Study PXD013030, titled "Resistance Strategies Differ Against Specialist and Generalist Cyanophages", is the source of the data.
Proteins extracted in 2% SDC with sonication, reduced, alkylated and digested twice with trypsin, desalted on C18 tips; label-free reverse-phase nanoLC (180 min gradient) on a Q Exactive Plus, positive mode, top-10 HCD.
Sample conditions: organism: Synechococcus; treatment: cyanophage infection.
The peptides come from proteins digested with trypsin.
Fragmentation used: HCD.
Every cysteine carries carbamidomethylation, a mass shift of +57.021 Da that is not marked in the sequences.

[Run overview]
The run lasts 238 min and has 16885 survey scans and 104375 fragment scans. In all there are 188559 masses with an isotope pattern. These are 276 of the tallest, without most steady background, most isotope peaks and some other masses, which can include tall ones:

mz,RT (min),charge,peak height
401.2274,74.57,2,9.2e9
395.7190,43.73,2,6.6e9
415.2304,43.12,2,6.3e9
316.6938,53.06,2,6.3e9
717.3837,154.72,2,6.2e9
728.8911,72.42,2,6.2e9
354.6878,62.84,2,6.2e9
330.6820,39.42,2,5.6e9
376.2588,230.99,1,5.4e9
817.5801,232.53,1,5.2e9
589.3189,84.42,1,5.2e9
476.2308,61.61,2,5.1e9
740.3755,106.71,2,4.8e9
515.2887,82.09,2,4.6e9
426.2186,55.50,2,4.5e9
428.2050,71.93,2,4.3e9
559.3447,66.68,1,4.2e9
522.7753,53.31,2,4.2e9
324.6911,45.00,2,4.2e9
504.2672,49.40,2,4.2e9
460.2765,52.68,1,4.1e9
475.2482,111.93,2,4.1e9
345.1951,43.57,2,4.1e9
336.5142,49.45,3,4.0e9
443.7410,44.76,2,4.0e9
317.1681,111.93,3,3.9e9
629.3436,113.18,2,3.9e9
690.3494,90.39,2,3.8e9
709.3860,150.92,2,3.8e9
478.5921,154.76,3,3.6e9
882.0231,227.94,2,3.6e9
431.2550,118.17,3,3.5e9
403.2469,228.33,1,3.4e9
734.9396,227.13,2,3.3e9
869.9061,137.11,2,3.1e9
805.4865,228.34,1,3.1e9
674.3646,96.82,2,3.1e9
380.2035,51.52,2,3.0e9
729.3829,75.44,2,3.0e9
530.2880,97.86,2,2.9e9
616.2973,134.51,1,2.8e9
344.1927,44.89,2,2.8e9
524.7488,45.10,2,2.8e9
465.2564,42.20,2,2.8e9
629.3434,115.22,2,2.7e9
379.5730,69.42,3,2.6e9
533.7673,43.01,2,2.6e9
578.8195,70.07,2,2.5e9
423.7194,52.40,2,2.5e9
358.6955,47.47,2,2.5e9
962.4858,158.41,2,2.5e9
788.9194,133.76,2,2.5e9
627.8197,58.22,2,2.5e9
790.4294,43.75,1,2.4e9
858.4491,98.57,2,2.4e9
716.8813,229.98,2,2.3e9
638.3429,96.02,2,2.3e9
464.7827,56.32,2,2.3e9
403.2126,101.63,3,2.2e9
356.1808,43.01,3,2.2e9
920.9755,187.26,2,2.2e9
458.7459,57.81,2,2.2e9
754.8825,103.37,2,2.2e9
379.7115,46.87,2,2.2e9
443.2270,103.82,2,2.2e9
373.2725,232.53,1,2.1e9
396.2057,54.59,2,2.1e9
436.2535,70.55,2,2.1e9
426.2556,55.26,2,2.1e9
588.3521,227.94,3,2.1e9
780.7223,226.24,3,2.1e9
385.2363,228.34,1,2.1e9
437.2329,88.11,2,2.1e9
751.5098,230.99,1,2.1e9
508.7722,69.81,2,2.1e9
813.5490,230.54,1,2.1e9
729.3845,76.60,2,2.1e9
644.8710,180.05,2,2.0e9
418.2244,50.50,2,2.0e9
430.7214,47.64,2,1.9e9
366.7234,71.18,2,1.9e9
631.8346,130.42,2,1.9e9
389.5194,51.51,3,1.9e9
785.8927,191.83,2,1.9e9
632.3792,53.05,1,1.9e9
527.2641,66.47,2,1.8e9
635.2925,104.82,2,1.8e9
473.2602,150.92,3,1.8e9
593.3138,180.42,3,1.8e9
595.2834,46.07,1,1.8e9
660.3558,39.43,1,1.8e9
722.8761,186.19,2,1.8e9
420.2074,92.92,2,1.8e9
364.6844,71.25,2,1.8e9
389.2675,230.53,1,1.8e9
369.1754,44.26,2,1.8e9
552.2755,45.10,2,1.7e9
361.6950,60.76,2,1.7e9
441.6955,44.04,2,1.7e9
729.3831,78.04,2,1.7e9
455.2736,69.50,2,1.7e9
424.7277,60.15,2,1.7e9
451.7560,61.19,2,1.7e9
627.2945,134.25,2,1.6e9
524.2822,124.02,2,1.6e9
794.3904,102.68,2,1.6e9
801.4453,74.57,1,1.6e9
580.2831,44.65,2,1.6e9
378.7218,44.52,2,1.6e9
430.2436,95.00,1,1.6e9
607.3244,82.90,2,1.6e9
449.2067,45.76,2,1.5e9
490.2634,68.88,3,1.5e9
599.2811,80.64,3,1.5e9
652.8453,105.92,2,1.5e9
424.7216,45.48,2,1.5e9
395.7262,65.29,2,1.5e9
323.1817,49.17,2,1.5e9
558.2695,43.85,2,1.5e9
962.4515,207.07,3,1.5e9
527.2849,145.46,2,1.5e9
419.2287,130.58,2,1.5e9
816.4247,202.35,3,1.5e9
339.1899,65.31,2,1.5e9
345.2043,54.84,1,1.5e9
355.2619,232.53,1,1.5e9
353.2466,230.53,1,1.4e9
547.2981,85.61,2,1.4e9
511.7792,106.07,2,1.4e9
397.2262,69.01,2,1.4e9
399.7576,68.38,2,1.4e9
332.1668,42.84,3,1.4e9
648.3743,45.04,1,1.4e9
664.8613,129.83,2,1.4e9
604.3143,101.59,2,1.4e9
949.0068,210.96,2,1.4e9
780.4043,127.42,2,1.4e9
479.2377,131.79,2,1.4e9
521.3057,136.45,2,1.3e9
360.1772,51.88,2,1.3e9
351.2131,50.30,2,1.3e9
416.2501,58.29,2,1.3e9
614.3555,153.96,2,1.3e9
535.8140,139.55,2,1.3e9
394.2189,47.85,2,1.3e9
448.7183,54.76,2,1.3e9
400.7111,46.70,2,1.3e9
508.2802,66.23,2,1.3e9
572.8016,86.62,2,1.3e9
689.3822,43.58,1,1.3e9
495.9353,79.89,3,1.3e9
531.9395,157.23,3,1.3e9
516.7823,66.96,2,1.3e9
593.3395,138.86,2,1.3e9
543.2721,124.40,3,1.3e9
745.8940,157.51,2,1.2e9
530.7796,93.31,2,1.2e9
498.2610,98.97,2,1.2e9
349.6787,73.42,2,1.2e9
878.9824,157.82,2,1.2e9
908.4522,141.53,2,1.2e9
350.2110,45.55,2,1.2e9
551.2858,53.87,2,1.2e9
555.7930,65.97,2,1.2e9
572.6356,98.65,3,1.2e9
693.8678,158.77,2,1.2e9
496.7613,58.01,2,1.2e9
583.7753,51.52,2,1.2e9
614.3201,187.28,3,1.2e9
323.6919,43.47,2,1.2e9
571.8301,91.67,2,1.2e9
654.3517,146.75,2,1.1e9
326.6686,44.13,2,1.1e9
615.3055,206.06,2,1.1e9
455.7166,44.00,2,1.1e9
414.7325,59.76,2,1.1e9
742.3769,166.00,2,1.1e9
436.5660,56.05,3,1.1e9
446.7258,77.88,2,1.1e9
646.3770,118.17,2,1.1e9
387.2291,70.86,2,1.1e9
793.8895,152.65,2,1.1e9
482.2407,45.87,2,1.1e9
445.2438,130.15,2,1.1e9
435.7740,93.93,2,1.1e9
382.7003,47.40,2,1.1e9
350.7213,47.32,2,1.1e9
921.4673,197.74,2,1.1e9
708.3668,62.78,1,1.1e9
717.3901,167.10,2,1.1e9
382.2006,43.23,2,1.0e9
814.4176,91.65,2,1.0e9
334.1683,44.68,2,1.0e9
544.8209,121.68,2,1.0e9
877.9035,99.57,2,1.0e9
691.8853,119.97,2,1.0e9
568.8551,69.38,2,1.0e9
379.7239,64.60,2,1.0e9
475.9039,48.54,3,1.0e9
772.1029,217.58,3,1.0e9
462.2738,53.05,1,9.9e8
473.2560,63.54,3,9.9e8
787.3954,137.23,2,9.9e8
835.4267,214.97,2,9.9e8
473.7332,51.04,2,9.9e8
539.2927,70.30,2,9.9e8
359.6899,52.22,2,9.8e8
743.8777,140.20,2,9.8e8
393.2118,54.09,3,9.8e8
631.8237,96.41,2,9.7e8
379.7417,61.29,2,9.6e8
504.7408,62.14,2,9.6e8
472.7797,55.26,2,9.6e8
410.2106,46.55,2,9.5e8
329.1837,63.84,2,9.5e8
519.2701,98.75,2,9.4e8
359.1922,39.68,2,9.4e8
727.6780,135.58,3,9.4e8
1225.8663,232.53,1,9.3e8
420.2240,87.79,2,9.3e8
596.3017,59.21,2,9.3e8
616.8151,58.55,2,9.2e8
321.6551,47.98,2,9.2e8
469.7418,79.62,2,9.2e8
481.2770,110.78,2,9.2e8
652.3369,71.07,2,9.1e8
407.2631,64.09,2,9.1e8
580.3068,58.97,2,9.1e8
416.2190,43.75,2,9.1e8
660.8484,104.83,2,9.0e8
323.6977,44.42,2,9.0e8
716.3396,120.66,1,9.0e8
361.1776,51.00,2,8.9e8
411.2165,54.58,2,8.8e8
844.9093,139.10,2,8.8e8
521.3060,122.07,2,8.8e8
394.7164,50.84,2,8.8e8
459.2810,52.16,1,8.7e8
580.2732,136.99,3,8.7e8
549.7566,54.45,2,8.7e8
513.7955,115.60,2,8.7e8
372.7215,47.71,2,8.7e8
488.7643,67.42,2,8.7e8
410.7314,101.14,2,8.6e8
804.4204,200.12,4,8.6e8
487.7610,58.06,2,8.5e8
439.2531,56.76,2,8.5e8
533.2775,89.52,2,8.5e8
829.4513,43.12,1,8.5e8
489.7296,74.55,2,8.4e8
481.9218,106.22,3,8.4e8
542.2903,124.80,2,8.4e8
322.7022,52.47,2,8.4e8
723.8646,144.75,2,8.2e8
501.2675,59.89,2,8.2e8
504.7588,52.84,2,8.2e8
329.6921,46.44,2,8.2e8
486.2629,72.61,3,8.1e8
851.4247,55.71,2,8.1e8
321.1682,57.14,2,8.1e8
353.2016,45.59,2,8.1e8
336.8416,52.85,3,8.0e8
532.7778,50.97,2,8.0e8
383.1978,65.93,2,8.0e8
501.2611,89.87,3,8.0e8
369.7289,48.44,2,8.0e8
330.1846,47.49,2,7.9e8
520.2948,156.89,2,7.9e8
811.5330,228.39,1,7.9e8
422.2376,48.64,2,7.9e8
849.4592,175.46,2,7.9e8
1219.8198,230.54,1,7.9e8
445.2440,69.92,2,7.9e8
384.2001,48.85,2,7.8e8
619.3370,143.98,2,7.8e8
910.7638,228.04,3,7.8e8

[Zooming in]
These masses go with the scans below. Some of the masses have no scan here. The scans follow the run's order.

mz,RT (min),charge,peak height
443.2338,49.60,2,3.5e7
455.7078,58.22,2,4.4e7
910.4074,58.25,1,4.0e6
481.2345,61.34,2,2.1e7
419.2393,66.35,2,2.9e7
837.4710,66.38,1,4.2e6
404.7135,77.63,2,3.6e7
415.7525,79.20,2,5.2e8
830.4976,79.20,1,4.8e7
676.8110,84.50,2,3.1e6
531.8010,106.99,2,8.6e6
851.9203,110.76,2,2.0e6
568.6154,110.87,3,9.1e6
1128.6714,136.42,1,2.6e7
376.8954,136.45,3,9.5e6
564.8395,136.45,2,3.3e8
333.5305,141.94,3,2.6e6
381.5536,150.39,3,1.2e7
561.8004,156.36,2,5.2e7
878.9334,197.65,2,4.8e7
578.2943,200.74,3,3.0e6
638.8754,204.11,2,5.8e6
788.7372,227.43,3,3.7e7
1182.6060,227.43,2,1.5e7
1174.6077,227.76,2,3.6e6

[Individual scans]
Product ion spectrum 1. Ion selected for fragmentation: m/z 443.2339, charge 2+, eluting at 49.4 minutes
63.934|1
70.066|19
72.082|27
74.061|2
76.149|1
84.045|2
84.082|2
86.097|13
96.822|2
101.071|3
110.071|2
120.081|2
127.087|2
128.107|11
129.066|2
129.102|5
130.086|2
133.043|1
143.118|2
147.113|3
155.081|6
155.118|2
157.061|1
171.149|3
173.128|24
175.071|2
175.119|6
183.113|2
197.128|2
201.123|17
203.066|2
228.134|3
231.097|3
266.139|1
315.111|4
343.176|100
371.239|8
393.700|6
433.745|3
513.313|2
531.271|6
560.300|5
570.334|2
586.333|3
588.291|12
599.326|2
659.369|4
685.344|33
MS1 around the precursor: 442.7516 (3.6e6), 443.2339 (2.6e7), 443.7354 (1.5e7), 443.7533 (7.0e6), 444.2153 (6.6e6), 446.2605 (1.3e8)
Top candidate: VTPGCPVR
ID confidence: 99%
What each peak is: 175.119 [y1], 371.239 [y3], 531.271 [y4], 266.139 [y4^2], 588.291 [y5], 685.344 [y6], 343.176 [y6^2], 393.700 [y7^2], 201.123 [b2], 183.113 [b2-H2O], 173.128 [a2], 127.087 [int PG-CO], 155.081 [int PG], 197.128 [int PV], 315.111 [int PGC], 70.066 [imm. P], 72.082 [imm. V], 74.061 [imm. T], 133.043 [imm. C(cam)]

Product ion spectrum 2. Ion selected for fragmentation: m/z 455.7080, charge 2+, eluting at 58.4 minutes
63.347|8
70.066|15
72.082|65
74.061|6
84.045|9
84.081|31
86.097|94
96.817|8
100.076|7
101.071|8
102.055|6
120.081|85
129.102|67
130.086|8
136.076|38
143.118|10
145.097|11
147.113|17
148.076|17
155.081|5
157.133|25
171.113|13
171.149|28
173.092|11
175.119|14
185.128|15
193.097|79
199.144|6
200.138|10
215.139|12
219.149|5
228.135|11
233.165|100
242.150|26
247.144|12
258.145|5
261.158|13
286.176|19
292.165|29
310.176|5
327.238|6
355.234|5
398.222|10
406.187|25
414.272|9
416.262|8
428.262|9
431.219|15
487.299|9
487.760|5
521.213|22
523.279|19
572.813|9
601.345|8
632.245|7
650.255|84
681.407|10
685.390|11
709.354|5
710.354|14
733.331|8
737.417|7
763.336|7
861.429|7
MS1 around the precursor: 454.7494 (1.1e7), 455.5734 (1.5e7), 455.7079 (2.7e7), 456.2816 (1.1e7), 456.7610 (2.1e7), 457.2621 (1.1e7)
Top candidate: FIEDACR
ID confidence: 99%
What each peak is: 175.119 [y1], 406.187 [y3], 521.213 [y4], 650.255 [y5], 763.336 [y6], 261.158 [b2], 632.245 [y5-H2O], 233.165 [a2], 84.045 [imm. E-H2O], 86.097 [imm. L/I], 102.055 [imm. E], 120.081 [imm. F]

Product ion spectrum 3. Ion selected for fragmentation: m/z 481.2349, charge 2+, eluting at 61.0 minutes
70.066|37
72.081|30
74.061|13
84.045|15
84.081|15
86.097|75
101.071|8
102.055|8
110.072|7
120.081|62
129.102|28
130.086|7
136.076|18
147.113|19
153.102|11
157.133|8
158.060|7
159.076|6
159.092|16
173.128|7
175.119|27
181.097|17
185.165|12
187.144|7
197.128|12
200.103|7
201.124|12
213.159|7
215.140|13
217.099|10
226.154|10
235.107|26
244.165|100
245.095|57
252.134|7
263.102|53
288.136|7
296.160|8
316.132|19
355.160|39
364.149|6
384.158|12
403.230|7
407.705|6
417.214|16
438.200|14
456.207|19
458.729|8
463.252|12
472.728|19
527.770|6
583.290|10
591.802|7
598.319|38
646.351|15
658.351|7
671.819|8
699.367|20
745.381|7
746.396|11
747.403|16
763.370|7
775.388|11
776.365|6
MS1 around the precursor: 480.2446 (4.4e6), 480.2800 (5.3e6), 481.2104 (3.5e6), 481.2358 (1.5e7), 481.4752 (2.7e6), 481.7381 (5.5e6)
Top candidate: FDTPAADPK
ID confidence: 99%
What each peak is: 147.113 [y1], 244.165 [y2], 598.319 [y6], 699.367 [y7], 263.102 [b2], 364.149 [b3], 129.102 [y1-H2O], 130.086 [y1-NH3], 226.154 [y2-H2O], 245.095 [b2-H2O], 235.107 [a2], 355.160 [int PAAD], 70.066 [imm. P], 74.061 [imm. T], 84.081 [imm. K-NH3], 120.081 [imm. F]

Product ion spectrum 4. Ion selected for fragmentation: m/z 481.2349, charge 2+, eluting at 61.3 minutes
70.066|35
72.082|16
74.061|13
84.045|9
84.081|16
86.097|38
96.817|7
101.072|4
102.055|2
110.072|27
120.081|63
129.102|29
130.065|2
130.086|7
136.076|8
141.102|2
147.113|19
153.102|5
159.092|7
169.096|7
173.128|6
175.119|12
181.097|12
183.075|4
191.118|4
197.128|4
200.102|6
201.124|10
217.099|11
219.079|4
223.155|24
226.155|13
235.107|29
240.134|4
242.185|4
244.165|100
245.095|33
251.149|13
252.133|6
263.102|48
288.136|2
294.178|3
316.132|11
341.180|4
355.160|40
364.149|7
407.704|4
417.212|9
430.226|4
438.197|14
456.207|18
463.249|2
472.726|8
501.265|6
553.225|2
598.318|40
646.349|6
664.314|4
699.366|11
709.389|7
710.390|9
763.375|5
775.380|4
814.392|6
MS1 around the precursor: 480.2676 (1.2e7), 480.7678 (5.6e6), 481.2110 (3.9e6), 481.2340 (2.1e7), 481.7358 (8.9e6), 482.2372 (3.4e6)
The same precursor as scan 3 and at about the same time. Shared peaks include that scan's b2, b3, y1, y2, y6 and y7.
Top candidate: FDTPAADPK
ID confidence: 99%
What each peak is: 147.113 [y1], 244.165 [y2], 430.226 [y4], 501.265 [y5], 598.318 [y6], 699.366 [y7], 814.392 [y8], 407.704 [y8^2], 263.102 [b2], 364.149 [b3], 129.102 [y1-H2O], 130.086 [y1-NH3], 226.155 [y2-H2O], 341.180 [y3-H2O], 235.107 [a2], 141.102 [int PA-CO], 169.096 [int PA], 240.134 [int PAA], 355.160 [int PAAD], 70.066 [imm. P], 74.061 [imm. T], 84.081 [imm. K-NH3], 120.081 [imm. F]

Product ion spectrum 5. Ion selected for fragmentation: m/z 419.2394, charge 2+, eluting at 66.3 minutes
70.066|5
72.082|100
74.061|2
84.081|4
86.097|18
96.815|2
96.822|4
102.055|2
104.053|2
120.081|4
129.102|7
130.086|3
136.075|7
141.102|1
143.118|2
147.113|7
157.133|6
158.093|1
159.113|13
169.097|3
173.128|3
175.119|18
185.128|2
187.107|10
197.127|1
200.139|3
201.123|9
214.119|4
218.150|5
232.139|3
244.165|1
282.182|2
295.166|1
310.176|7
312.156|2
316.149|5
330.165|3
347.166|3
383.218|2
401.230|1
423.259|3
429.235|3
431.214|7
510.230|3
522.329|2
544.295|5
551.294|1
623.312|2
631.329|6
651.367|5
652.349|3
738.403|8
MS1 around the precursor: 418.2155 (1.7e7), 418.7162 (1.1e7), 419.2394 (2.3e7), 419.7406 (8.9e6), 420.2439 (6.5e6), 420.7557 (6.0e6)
Top candidate: VSEVLYK
ID confidence: 99%
What each peak is: 147.113 [y1], 310.176 [y2], 423.259 [y3], 522.329 [y4], 651.367 [y5], 738.403 [y6], 187.107 [b2], 316.149 [b3], 129.102 [y1-H2O], 130.086 [y1-NH3], 169.097 [b2-H2O], 159.113 [a2], 429.235 [int SEVL], 72.082 [imm. V], 84.081 [imm. K-NH3], 86.097 [imm. L/I], 102.055 [imm. E], 136.075 [imm. Y]

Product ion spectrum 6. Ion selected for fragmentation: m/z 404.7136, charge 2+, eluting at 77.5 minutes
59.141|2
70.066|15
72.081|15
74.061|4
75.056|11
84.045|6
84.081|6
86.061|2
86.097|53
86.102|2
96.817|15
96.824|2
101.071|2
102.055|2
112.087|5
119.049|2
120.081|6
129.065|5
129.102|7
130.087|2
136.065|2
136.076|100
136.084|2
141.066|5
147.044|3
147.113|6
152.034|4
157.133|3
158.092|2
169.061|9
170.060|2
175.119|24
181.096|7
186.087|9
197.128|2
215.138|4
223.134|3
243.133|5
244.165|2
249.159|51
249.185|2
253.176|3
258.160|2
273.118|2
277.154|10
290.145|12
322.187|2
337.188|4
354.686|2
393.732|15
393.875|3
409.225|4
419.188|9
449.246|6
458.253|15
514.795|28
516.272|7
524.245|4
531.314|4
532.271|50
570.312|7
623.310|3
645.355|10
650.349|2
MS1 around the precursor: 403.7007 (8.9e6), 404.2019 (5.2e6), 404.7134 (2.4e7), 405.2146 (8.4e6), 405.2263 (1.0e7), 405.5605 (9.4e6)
Top candidate: no peptide assigned

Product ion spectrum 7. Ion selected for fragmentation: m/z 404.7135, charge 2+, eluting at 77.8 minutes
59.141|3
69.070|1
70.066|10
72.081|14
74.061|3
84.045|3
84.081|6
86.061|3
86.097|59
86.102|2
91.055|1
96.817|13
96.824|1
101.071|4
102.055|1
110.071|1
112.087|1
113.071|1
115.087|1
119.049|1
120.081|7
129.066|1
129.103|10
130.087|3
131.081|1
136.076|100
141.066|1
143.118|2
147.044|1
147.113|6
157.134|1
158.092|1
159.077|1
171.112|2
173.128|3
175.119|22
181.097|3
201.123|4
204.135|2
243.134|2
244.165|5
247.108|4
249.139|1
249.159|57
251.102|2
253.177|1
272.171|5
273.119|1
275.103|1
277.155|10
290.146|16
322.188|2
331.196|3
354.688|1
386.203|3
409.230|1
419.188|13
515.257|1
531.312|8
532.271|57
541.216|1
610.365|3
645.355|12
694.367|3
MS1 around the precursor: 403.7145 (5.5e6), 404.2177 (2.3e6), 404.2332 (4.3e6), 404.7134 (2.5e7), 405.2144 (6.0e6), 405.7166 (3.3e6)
Top candidate: unassigned

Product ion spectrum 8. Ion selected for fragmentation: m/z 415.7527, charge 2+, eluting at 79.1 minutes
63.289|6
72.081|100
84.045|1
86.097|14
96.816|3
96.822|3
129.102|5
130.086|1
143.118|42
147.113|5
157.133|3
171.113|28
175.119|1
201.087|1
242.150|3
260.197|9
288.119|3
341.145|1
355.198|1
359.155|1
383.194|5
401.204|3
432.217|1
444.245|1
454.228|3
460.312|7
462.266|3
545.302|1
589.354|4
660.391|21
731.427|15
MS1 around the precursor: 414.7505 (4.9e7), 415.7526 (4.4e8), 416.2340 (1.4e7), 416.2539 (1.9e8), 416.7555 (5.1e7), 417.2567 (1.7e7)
Top candidate: VAAESILK
ID confidence: 99%
What each peak is: 147.113 [y1], 260.197 [y2], 460.312 [y4], 589.354 [y5], 660.391 [y6], 731.427 [y7], 171.113 [b2], 242.150 [b3], 129.102 [y1-H2O], 130.086 [y1-NH3], 143.118 [a2], 201.087 [int AE], 288.119 [int AES], 359.155 [int AAES], 401.204 [int AESI], 72.081 [imm. V], 84.045 [imm. E-H2O], 86.097 [imm. L/I]

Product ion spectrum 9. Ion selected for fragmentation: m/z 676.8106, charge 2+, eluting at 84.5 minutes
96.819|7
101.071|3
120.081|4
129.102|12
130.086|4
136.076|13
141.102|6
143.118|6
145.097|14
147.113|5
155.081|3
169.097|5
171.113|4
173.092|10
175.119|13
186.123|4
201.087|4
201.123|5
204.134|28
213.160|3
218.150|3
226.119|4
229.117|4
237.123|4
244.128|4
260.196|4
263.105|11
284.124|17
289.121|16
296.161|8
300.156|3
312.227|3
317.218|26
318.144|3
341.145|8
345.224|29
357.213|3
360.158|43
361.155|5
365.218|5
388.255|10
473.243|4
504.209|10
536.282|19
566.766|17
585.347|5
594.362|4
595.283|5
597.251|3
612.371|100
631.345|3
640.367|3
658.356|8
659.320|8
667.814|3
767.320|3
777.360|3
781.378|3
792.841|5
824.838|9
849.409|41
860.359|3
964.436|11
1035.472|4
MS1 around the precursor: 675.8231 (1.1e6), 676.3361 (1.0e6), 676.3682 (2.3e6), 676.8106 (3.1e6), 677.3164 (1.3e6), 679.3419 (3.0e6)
Top candidate: YGPADPTDPTYR
ID confidence: 99%
What each peak is: 175.119 [y1], 536.282 [y4], 849.409 [y7], 964.436 [y8], 1035.472 [y9], 566.766 [y10^2], 595.283 [y11^2], 318.144 [b3], 504.209 [b5], 226.119 [int GPA], 284.124 [int PAD], 341.145 [int GPAD], 597.251 [int PADPTD], 136.076 [imm. Y]

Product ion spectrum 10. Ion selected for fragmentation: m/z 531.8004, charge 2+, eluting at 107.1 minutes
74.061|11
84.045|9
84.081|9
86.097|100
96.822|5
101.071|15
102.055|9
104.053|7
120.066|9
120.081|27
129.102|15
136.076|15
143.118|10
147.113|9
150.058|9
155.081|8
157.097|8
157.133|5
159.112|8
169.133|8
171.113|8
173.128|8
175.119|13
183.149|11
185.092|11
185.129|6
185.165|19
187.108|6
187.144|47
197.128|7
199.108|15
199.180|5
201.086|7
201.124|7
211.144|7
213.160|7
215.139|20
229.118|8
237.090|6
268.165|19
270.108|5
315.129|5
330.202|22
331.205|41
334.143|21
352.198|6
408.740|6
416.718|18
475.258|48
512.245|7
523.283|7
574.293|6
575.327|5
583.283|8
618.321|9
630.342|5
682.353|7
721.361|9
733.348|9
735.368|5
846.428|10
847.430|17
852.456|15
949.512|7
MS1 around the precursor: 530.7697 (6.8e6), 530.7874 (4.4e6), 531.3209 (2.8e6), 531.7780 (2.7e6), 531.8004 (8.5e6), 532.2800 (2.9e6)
Top candidate: LPGLVAHQEV
ID confidence: 99%
What each peak is: 512.245 [y4], 583.283 [y5], 682.353 [y6], 852.456 [y8], 949.512 [y9], 475.258 [y9^2], 211.144 [b2], 268.165 [b3], 408.740 [b8^2], 229.118 [y2-H2O], 183.149 [a2], 523.283 [p-NH3^2], 575.327 [int PGLVAH], 84.045 [imm. E-H2O], 86.097 [imm. L/I], 101.071 [imm. Q], 102.055 [imm. E]

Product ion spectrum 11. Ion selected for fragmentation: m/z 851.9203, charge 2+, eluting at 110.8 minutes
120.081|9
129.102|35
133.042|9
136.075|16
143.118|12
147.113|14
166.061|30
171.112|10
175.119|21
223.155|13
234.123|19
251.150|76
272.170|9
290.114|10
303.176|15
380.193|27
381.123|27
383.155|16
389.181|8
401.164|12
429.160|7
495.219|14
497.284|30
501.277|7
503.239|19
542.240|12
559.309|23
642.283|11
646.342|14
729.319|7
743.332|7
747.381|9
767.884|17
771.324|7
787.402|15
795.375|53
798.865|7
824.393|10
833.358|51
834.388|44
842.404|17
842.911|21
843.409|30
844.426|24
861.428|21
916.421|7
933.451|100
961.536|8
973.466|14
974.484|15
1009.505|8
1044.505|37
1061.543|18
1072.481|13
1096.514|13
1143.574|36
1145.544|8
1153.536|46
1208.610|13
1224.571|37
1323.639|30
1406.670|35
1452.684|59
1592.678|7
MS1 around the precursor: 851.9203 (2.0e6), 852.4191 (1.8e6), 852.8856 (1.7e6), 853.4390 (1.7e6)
Top candidate: IHEDFSINTSPESVK
ID confidence: 99%
What each peak is: 147.113 [y1], 559.309 [y5], 646.342 [y6], 747.381 [y7], 861.428 [y8], 1061.543 [y10], 1208.610 [y11], 1323.639 [y12], 1452.684 [y13], 795.375 [y14^2], 251.150 [b2], 380.193 [b3], 495.219 [b4], 642.283 [b5], 729.319 [b6], 842.404 [b7], 129.102 [y1-H2O], 824.393 [b7-H2O], 223.155 [a2], 842.911 [p-H2O^2], 843.409 [p-NH3^2], 401.164 [int SPES], 120.081 [imm. F]
Probably mixed in: YGCVAGYPNGTFAGNR/2 at m/z 852.38, with 175.119 [y1], 381.123 [b3], 933.451 [y9], 1096.514 [y10], 1153.536 [y11], 1224.571 [y12]

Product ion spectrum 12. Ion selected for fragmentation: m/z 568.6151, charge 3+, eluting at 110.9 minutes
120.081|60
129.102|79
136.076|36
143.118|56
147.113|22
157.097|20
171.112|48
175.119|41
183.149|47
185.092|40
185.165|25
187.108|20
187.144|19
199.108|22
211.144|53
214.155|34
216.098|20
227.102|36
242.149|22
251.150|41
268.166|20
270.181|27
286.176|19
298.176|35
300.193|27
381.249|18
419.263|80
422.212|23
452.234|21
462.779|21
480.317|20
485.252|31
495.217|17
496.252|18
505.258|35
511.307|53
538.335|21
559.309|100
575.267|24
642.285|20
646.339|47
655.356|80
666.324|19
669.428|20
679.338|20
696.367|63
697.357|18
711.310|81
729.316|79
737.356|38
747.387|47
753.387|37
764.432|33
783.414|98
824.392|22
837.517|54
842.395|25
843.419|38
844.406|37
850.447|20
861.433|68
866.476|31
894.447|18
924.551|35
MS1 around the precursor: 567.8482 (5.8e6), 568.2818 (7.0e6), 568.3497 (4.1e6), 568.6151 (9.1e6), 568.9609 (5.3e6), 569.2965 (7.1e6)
Top candidate: IHEDFSINTSPESVK picked at isotope +1
ID confidence: 99%
What each peak is: 147.113 [y1], 559.309 [y5], 646.339 [y6], 747.387 [y7], 861.433 [y8], 251.150 [b2], 495.217 [b4], 642.285 [b5], 729.316 [b6], 842.395 [b7], 129.102 [y1-H2O], 843.419 [y8-H2O], 844.406 [y8-NH3], 422.212 [y8-H2O^2], 711.310 [b6-H2O], 824.392 [b7-H2O], 120.081 [imm. F]

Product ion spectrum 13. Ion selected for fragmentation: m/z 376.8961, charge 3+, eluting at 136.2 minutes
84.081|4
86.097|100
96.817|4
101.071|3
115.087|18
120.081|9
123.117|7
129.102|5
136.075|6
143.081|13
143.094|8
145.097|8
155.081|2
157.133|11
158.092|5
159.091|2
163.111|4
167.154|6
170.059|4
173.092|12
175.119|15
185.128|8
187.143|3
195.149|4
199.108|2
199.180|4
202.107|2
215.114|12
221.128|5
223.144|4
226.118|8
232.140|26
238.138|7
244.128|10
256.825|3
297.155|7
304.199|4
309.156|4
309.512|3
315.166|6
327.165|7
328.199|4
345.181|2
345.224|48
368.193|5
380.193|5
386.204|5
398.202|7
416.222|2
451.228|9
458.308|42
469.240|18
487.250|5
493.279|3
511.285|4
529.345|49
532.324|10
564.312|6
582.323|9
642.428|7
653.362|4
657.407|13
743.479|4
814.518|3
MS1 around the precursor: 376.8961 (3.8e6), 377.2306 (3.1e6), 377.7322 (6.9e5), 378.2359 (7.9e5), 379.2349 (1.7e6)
Top candidate: AATAATIALLGR
ID confidence: 99%
What each peak is: 175.119 [y1], 232.140 [y2], 345.224 [y3], 458.308 [y4], 529.345 [y5], 642.428 [y6], 743.479 [y7], 814.518 [y8], 143.081 [b2], 244.128 [b3], 315.166 [b4], 386.204 [b5], 487.250 [b6], 158.092 [y1-NH3], 215.114 [y2-NH3], 328.199 [y3-NH3], 226.118 [b3-H2O], 297.155 [b4-H2O], 368.193 [b5-H2O], 469.240 [b6-H2O], 582.323 [b7-H2O], 653.362 [b8-H2O], 115.087 [a2], 145.097 [int AT-CO], 155.081 [int AT-H2O], 157.133 [int IA-CO], 173.092 [int AT], 185.128 [int IA], 86.097 [imm. L/I]

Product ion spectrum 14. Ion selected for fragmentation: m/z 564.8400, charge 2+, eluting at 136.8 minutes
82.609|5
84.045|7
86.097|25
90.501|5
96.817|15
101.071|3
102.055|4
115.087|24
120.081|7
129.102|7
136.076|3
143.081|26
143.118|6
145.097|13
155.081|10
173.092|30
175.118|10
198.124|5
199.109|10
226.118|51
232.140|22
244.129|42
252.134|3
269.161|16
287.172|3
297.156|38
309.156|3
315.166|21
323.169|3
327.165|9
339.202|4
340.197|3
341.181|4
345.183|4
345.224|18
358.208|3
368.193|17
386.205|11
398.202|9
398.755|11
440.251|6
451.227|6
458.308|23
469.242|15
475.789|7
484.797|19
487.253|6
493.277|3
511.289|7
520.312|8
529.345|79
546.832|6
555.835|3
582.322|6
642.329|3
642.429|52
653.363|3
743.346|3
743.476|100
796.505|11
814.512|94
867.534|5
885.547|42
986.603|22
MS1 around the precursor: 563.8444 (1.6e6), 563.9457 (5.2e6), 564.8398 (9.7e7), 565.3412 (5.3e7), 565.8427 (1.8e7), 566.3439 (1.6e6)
The same neutral mass as scan 13, in a different charge state. Shared peaks include that scan's y1, y2, y3, y4, y5, y6, y7 and y8.
Top candidate: AATAATIALLGR
ID confidence: 99%
What each peak is: 175.118 [y1], 232.140 [y2], 345.224 [y3], 458.308 [y4], 529.345 [y5], 642.429 [y6], 743.476 [y7], 814.512 [y8], 885.547 [y9], 986.603 [y10], 143.081 [b2], 244.129 [b3], 315.166 [b4], 386.205 [b5], 487.253 [b6], 796.505 [y8-H2O], 398.755 [y8-H2O^2], 867.534 [y9-H2O], 484.797 [y10-H2O^2], 520.312 [y11-H2O^2], 226.118 [b3-H2O], 297.156 [b4-H2O], 368.193 [b5-H2O], 469.242 [b6-H2O], 582.322 [b7-H2O], 653.363 [b8-H2O], 115.087 [a2], 287.172 [a4], 358.208 [a5], 555.835 [p-H2O^2], 145.097 [int AT-CO], 155.081 [int AT-H2O], 173.092 [int AT], 86.097 [imm. L/I]

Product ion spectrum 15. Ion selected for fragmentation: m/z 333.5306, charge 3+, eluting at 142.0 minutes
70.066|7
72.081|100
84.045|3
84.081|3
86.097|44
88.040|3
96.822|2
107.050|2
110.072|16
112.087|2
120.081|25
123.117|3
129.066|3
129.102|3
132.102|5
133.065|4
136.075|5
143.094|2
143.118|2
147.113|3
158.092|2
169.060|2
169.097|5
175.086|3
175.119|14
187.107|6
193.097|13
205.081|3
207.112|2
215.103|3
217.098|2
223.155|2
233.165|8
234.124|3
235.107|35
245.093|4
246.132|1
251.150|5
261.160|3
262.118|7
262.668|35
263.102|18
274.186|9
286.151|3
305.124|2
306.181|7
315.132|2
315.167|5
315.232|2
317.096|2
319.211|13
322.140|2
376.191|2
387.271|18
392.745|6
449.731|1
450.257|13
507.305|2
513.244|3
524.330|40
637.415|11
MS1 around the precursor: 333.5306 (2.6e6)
Top candidate: VDFIHLVR
ID confidence: 99%
What each peak is: 175.119 [y1], 274.186 [y2], 387.271 [y3], 524.330 [y4], 262.668 [y4^2], 637.415 [y5], 319.211 [y5^2], 392.745 [y6^2], 450.257 [y7^2], 215.103 [b2], 158.092 [y1-NH3], 507.305 [y4-NH3], 187.107 [a2], 223.155 [int IH-CO], 233.165 [int FI-CO], 235.107 [int DF-CO], 251.150 [int IH], 261.160 [int FI], 263.102 [int DF], 513.244 [int DFIH], 72.081 [imm. V], 86.097 [imm. L/I], 88.040 [imm. D], 110.072 [imm. H], 112.087 [imm. R-NH3], 120.081 [imm. F]

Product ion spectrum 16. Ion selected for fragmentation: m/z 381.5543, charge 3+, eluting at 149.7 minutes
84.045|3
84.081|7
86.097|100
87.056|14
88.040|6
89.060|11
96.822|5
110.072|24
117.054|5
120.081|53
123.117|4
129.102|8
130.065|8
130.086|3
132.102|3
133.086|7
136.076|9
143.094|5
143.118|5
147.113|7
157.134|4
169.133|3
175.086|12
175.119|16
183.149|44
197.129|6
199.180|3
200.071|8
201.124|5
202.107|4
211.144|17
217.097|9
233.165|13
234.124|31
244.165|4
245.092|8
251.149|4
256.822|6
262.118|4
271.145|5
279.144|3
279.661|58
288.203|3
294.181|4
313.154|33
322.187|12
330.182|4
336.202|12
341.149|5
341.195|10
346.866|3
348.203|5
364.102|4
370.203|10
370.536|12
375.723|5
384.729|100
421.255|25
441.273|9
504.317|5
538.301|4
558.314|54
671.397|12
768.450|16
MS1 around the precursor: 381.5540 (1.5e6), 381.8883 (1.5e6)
Top candidate: NFIPIHVFR
ID confidence: 99%
What each peak is: 175.119 [y1], 322.187 [y2], 421.255 [y3], 558.314 [y4], 279.661 [y4^2], 671.397 [y5], 336.202 [y5^2], 768.450 [y6], 384.729 [y6^2], 256.822 [y6^3], 441.273 [y7^2], 262.118 [b2], 271.145 [y4-NH3^2], 245.092 [b2-NH3], 87.056 [a1], 234.124 [a2], 183.149 [int IP-CO], 211.144 [int IP], 251.149 [int IH], 348.203 [int PIH], 86.097 [imm. L/I], 110.072 [imm. H], 120.081 [imm. F]

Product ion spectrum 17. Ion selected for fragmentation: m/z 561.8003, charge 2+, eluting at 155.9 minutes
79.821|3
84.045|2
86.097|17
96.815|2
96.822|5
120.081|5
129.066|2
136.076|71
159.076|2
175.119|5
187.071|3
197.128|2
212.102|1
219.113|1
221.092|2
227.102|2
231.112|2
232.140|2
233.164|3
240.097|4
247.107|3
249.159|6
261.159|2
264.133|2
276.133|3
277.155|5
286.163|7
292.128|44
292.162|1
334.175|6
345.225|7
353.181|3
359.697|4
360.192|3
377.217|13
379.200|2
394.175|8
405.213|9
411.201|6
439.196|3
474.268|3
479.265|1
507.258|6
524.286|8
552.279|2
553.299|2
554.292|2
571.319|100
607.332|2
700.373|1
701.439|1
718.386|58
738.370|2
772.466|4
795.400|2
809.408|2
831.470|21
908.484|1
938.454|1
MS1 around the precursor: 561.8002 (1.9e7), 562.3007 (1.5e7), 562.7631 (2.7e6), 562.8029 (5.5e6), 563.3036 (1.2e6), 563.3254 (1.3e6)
Top candidate: AGYLFPEIGR
ID confidence: 99%
What each peak is: 175.119 [y1], 232.140 [y2], 345.225 [y3], 474.268 [y4], 571.319 [y5], 286.163 [y5^2], 718.386 [y6], 359.697 [y6^2], 831.470 [y7], 129.066 [b2], 292.128 [b3], 405.213 [b4], 552.279 [b5], 554.292 [y5-NH3], 277.155 [y5-H2O^2], 700.373 [y6-H2O], 264.133 [a3], 377.217 [a4], 524.286 [a5], 221.092 [int GY], 227.102 [int PE], 233.164 [int LF-CO], 261.159 [int LF], 334.175 [int GYL], 84.045 [imm. E-H2O], 86.097 [imm. L/I], 120.081 [imm. F], 136.076 [imm. Y]

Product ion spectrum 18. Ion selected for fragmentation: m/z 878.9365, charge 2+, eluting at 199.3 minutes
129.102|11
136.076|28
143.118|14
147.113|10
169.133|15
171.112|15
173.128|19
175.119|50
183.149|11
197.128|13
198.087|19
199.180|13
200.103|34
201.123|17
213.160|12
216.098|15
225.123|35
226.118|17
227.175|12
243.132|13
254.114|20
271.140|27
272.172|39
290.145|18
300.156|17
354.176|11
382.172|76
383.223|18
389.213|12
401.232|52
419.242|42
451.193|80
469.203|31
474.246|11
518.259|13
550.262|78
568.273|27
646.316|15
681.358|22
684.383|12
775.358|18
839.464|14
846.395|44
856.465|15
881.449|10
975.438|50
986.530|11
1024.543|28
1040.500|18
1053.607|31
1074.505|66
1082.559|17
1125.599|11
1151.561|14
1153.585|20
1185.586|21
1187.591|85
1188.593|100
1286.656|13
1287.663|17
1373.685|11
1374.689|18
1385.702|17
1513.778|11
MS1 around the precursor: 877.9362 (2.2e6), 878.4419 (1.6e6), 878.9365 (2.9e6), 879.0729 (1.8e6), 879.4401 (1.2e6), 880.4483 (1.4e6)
Top candidate: not identified

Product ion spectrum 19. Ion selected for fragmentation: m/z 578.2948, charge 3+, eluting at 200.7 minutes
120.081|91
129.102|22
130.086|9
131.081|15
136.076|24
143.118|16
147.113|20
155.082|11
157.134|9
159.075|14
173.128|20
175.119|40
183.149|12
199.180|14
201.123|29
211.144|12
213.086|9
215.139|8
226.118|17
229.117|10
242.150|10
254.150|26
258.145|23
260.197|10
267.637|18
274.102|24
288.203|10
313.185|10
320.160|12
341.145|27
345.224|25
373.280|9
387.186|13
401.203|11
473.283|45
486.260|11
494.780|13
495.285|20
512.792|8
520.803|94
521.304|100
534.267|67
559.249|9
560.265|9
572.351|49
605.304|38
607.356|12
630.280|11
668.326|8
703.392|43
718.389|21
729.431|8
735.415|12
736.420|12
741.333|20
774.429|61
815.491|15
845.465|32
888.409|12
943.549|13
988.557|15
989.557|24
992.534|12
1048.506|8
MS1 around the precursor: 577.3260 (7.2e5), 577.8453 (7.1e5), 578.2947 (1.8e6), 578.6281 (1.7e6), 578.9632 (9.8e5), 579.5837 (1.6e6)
Top candidate: ASLEPDQFAAMVQGIR
ID confidence: 99%
What each peak is: 175.119 [y1], 288.203 [y2], 345.224 [y3], 473.283 [y4], 572.351 [y5], 703.392 [y6], 774.429 [y7], 845.465 [y8], 992.534 [y9], 159.075 [b2], 401.203 [b4], 888.409 [b8], 254.150 [b3-H2O], 131.081 [a2], 341.145 [int PDQ], 559.249 [int PDQFA], 120.081 [imm. F]
Probably mixed in: SADLVSLGSDALAPFDR/3 at m/z 578.63, with 274.102 [b3], 387.186 [b4], 534.267 [y4], 605.304 [y5], 718.389 [y6], 1048.506 [y10]

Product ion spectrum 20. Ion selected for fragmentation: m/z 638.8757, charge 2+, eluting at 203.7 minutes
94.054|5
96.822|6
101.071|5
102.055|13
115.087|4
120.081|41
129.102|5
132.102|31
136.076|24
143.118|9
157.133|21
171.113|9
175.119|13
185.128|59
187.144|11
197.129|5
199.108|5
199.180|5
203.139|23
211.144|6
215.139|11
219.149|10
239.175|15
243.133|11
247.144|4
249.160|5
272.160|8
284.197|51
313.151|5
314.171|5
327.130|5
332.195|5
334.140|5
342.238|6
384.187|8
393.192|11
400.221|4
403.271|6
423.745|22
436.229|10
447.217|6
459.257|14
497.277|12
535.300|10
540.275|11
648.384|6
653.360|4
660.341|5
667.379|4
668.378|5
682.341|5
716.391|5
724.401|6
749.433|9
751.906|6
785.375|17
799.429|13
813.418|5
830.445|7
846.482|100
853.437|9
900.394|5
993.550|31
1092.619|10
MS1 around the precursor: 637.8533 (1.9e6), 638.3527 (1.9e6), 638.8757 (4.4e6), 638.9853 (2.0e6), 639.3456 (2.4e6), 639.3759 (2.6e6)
Top candidate: IAVFPTLVFGGR
ID confidence: 99%
What each peak is: 175.119 [y1], 436.229 [y4], 535.300 [y5], 648.384 [y6], 749.433 [y7], 846.482 [y8], 423.745 [y8^2], 993.550 [y9], 497.277 [y9^2], 1092.619 [y10], 185.128 [b2], 284.197 [b3], 157.133 [a2], 143.118 [int AV-CO], 171.113 [int AV], 187.144 [int TL-CO], 197.129 [int TL-H2O], 199.108 [int PT], 215.139 [int TL], 219.149 [int VF-CO], 247.144 [int VF], 459.257 [int FPTL], 120.081 [imm. F]

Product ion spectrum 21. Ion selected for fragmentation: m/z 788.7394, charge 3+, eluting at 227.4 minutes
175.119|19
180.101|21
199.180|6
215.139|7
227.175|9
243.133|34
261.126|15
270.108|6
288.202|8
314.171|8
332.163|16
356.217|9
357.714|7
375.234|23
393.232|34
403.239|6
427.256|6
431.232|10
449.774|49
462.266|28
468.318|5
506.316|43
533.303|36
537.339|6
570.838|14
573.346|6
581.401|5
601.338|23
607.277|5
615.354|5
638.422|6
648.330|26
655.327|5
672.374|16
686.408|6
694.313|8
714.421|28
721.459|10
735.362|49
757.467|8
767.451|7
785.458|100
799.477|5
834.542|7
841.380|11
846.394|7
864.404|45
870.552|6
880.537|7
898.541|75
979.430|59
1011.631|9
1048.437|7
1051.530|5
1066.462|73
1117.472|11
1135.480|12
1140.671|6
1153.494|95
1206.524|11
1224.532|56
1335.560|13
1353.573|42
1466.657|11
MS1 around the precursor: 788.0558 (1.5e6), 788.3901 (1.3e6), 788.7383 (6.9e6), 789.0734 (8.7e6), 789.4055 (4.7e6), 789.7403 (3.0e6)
Top candidate: LM(+15.99)AVGLLALLEASSDESDASSLR
ID confidence: 99%
What each peak is: 175.119 [y1], 288.202 [y2], 375.234 [y3], 462.266 [y4], 533.303 [y5], 648.330 [y6], 735.362 [y7], 864.404 [y8], 979.430 [y9], 1066.462 [y10], 1153.494 [y11], 1224.532 [y12], 1353.573 [y13], 1466.657 [y14], 261.126 [b2], 332.163 [b3], 431.232 [b4], 601.338 [b6], 714.421 [b7], 785.458 [b8], 898.541 [b9], 1011.631 [b10], 1140.671 [b11], 846.394 [y8-H2O], 1135.480 [y11-H2O], 1206.524 [y12-H2O], 1335.560 [y13-H2O], 537.339 [b6-CH4SO], 721.459 [b8-CH4SO], 767.451 [b8-H2O], 834.542 [b9-CH4SO], 880.537 [b9-H2O], 403.239 [a4], 757.467 [a8], 870.552 [a9], 199.180 [int LL-CO], 215.139 [int LE-CO], 227.175 [int LL], 243.133 [int LE], 314.171 [int LEA], 356.217 [int LLE], 427.256 [int ALLE]

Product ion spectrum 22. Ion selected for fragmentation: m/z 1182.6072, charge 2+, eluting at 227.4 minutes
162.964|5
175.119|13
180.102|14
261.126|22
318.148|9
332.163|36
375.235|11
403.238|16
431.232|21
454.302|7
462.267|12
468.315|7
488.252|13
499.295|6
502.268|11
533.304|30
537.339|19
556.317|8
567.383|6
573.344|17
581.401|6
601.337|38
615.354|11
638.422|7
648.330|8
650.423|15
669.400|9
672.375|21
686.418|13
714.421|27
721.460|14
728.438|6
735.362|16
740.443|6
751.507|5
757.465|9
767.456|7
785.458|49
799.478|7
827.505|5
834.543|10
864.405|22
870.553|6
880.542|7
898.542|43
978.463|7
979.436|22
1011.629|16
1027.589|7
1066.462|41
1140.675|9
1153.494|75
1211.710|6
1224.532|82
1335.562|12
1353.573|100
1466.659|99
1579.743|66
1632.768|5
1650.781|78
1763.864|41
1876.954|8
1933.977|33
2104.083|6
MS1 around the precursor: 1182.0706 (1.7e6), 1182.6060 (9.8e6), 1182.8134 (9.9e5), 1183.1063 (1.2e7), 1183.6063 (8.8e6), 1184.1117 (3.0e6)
Same neutral mass as scan 21, at another charge and at about the same time. The peaks in common include that scan's y7, y8, y9, y10, y11, y12, y13 and y14.
Top candidate: LM(+15.99)AVGLLALLEASSDESDASSLR
ID confidence: 99%
What each peak is: 175.119 [y1], 375.235 [y3], 462.267 [y4], 533.304 [y5], 648.330 [y6], 735.362 [y7], 864.405 [y8], 979.436 [y9], 1066.462 [y10], 1153.494 [y11], 1224.532 [y12], 1353.573 [y13], 1466.659 [y14], 1579.743 [y15], 1650.781 [y16], 1763.864 [y17], 1876.954 [y18], 1933.977 [y19], 2104.083 [y21], 261.126 [b2], 332.163 [b3], 431.232 [b4], 488.252 [b5], 601.337 [b6], 714.421 [b7], 785.458 [b8], 898.542 [b9], 1011.629 [b10], 1140.675 [b11], 1211.710 [b12], 1335.562 [y13-H2O], 1632.768 [y16-H2O], 537.339 [b6-CH4SO], 650.423 [b7-CH4SO], 721.460 [b8-CH4SO], 834.543 [b9-CH4SO], 403.238 [a4], 573.344 [a6], 757.465 [a8], 870.553 [a9], 318.148 [int M(+15.99)AV]

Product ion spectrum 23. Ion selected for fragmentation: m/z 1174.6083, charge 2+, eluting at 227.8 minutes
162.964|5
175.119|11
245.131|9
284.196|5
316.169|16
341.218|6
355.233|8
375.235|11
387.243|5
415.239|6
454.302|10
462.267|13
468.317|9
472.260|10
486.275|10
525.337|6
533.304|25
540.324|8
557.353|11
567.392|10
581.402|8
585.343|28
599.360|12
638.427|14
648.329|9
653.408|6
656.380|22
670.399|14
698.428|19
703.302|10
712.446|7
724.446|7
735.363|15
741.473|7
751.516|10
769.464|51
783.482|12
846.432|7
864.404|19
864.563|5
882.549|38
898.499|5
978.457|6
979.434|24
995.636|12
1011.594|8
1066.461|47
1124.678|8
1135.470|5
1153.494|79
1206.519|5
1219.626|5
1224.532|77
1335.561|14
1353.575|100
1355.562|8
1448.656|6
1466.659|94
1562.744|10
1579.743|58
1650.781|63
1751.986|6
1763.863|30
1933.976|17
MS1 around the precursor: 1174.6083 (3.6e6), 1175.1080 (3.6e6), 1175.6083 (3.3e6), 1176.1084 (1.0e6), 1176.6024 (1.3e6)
Relative to scan 21, this peptide measures about 15.99 Da lighter. Shared peaks include scan 21's y7, y8, y9, y10, y11, y12, y13 and y14. Shifted by that mass: that scan's b2 to 245.131, b3 to 316.169, b4 to 415.239, b6 to 585.343, b7 to 698.428.
Top candidate: LMAVGLLALLEASSDESDASSLR
ID confidence: 99%
What each peak is: 175.119 [y1], 375.235 [y3], 462.267 [y4], 533.304 [y5], 648.329 [y6], 735.363 [y7], 864.404 [y8], 979.434 [y9], 1066.461 [y10], 1153.494 [y11], 1224.532 [y12], 1353.575 [y13], 1466.659 [y14], 1579.743 [y15], 1650.781 [y16], 1763.863 [y17], 1933.976 [y19], 245.131 [b2], 316.169 [b3], 415.239 [b4], 472.260 [b5], 585.343 [b6], 698.428 [b7], 769.464 [b8], 882.549 [b9], 995.636 [b10], 1124.678 [b11], 1206.519 [y12-H2O], 1335.561 [y13-H2O], 1448.656 [y14-H2O], 387.243 [a4], 741.473 [a8], 284.196 [int GLL], 341.218 [int AVGL], 355.233 [int GLLA]

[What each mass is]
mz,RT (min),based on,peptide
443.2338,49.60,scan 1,VTPGCPVR
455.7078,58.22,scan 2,FIEDACR
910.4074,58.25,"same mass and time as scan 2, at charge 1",FIEDACR
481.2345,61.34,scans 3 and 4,FDTPAADPK
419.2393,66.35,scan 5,VSEVLYK
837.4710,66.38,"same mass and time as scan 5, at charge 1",VSEVLYK
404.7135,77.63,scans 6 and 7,no label
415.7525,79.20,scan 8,VAAESILK
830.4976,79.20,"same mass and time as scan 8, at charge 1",VAAESILK
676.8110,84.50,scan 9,YGPADPTDPTYR
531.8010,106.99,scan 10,LPGLVAHQEV
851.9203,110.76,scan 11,IHEDFSINTSPESVK
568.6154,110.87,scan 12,IHEDFSINTSPESVK picked at isotope +1
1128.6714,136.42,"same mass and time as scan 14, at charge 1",AATAATIALLGR
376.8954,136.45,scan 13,AATAATIALLGR
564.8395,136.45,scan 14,AATAATIALLGR
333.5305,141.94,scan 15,VDFIHLVR
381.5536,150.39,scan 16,NFIPIHVFR
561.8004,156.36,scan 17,AGYLFPEIGR
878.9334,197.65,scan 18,no label
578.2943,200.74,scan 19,ASLEPDQFAAMVQGIR
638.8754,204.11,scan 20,IAVFPTLVFGGR
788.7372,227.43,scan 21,LM(+15.99)AVGLLALLEASSDESDASSLR
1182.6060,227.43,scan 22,LM(+15.99)AVGLLALLEASSDESDASSLR
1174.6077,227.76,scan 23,LMAVGLLALLEASSDESDASSLR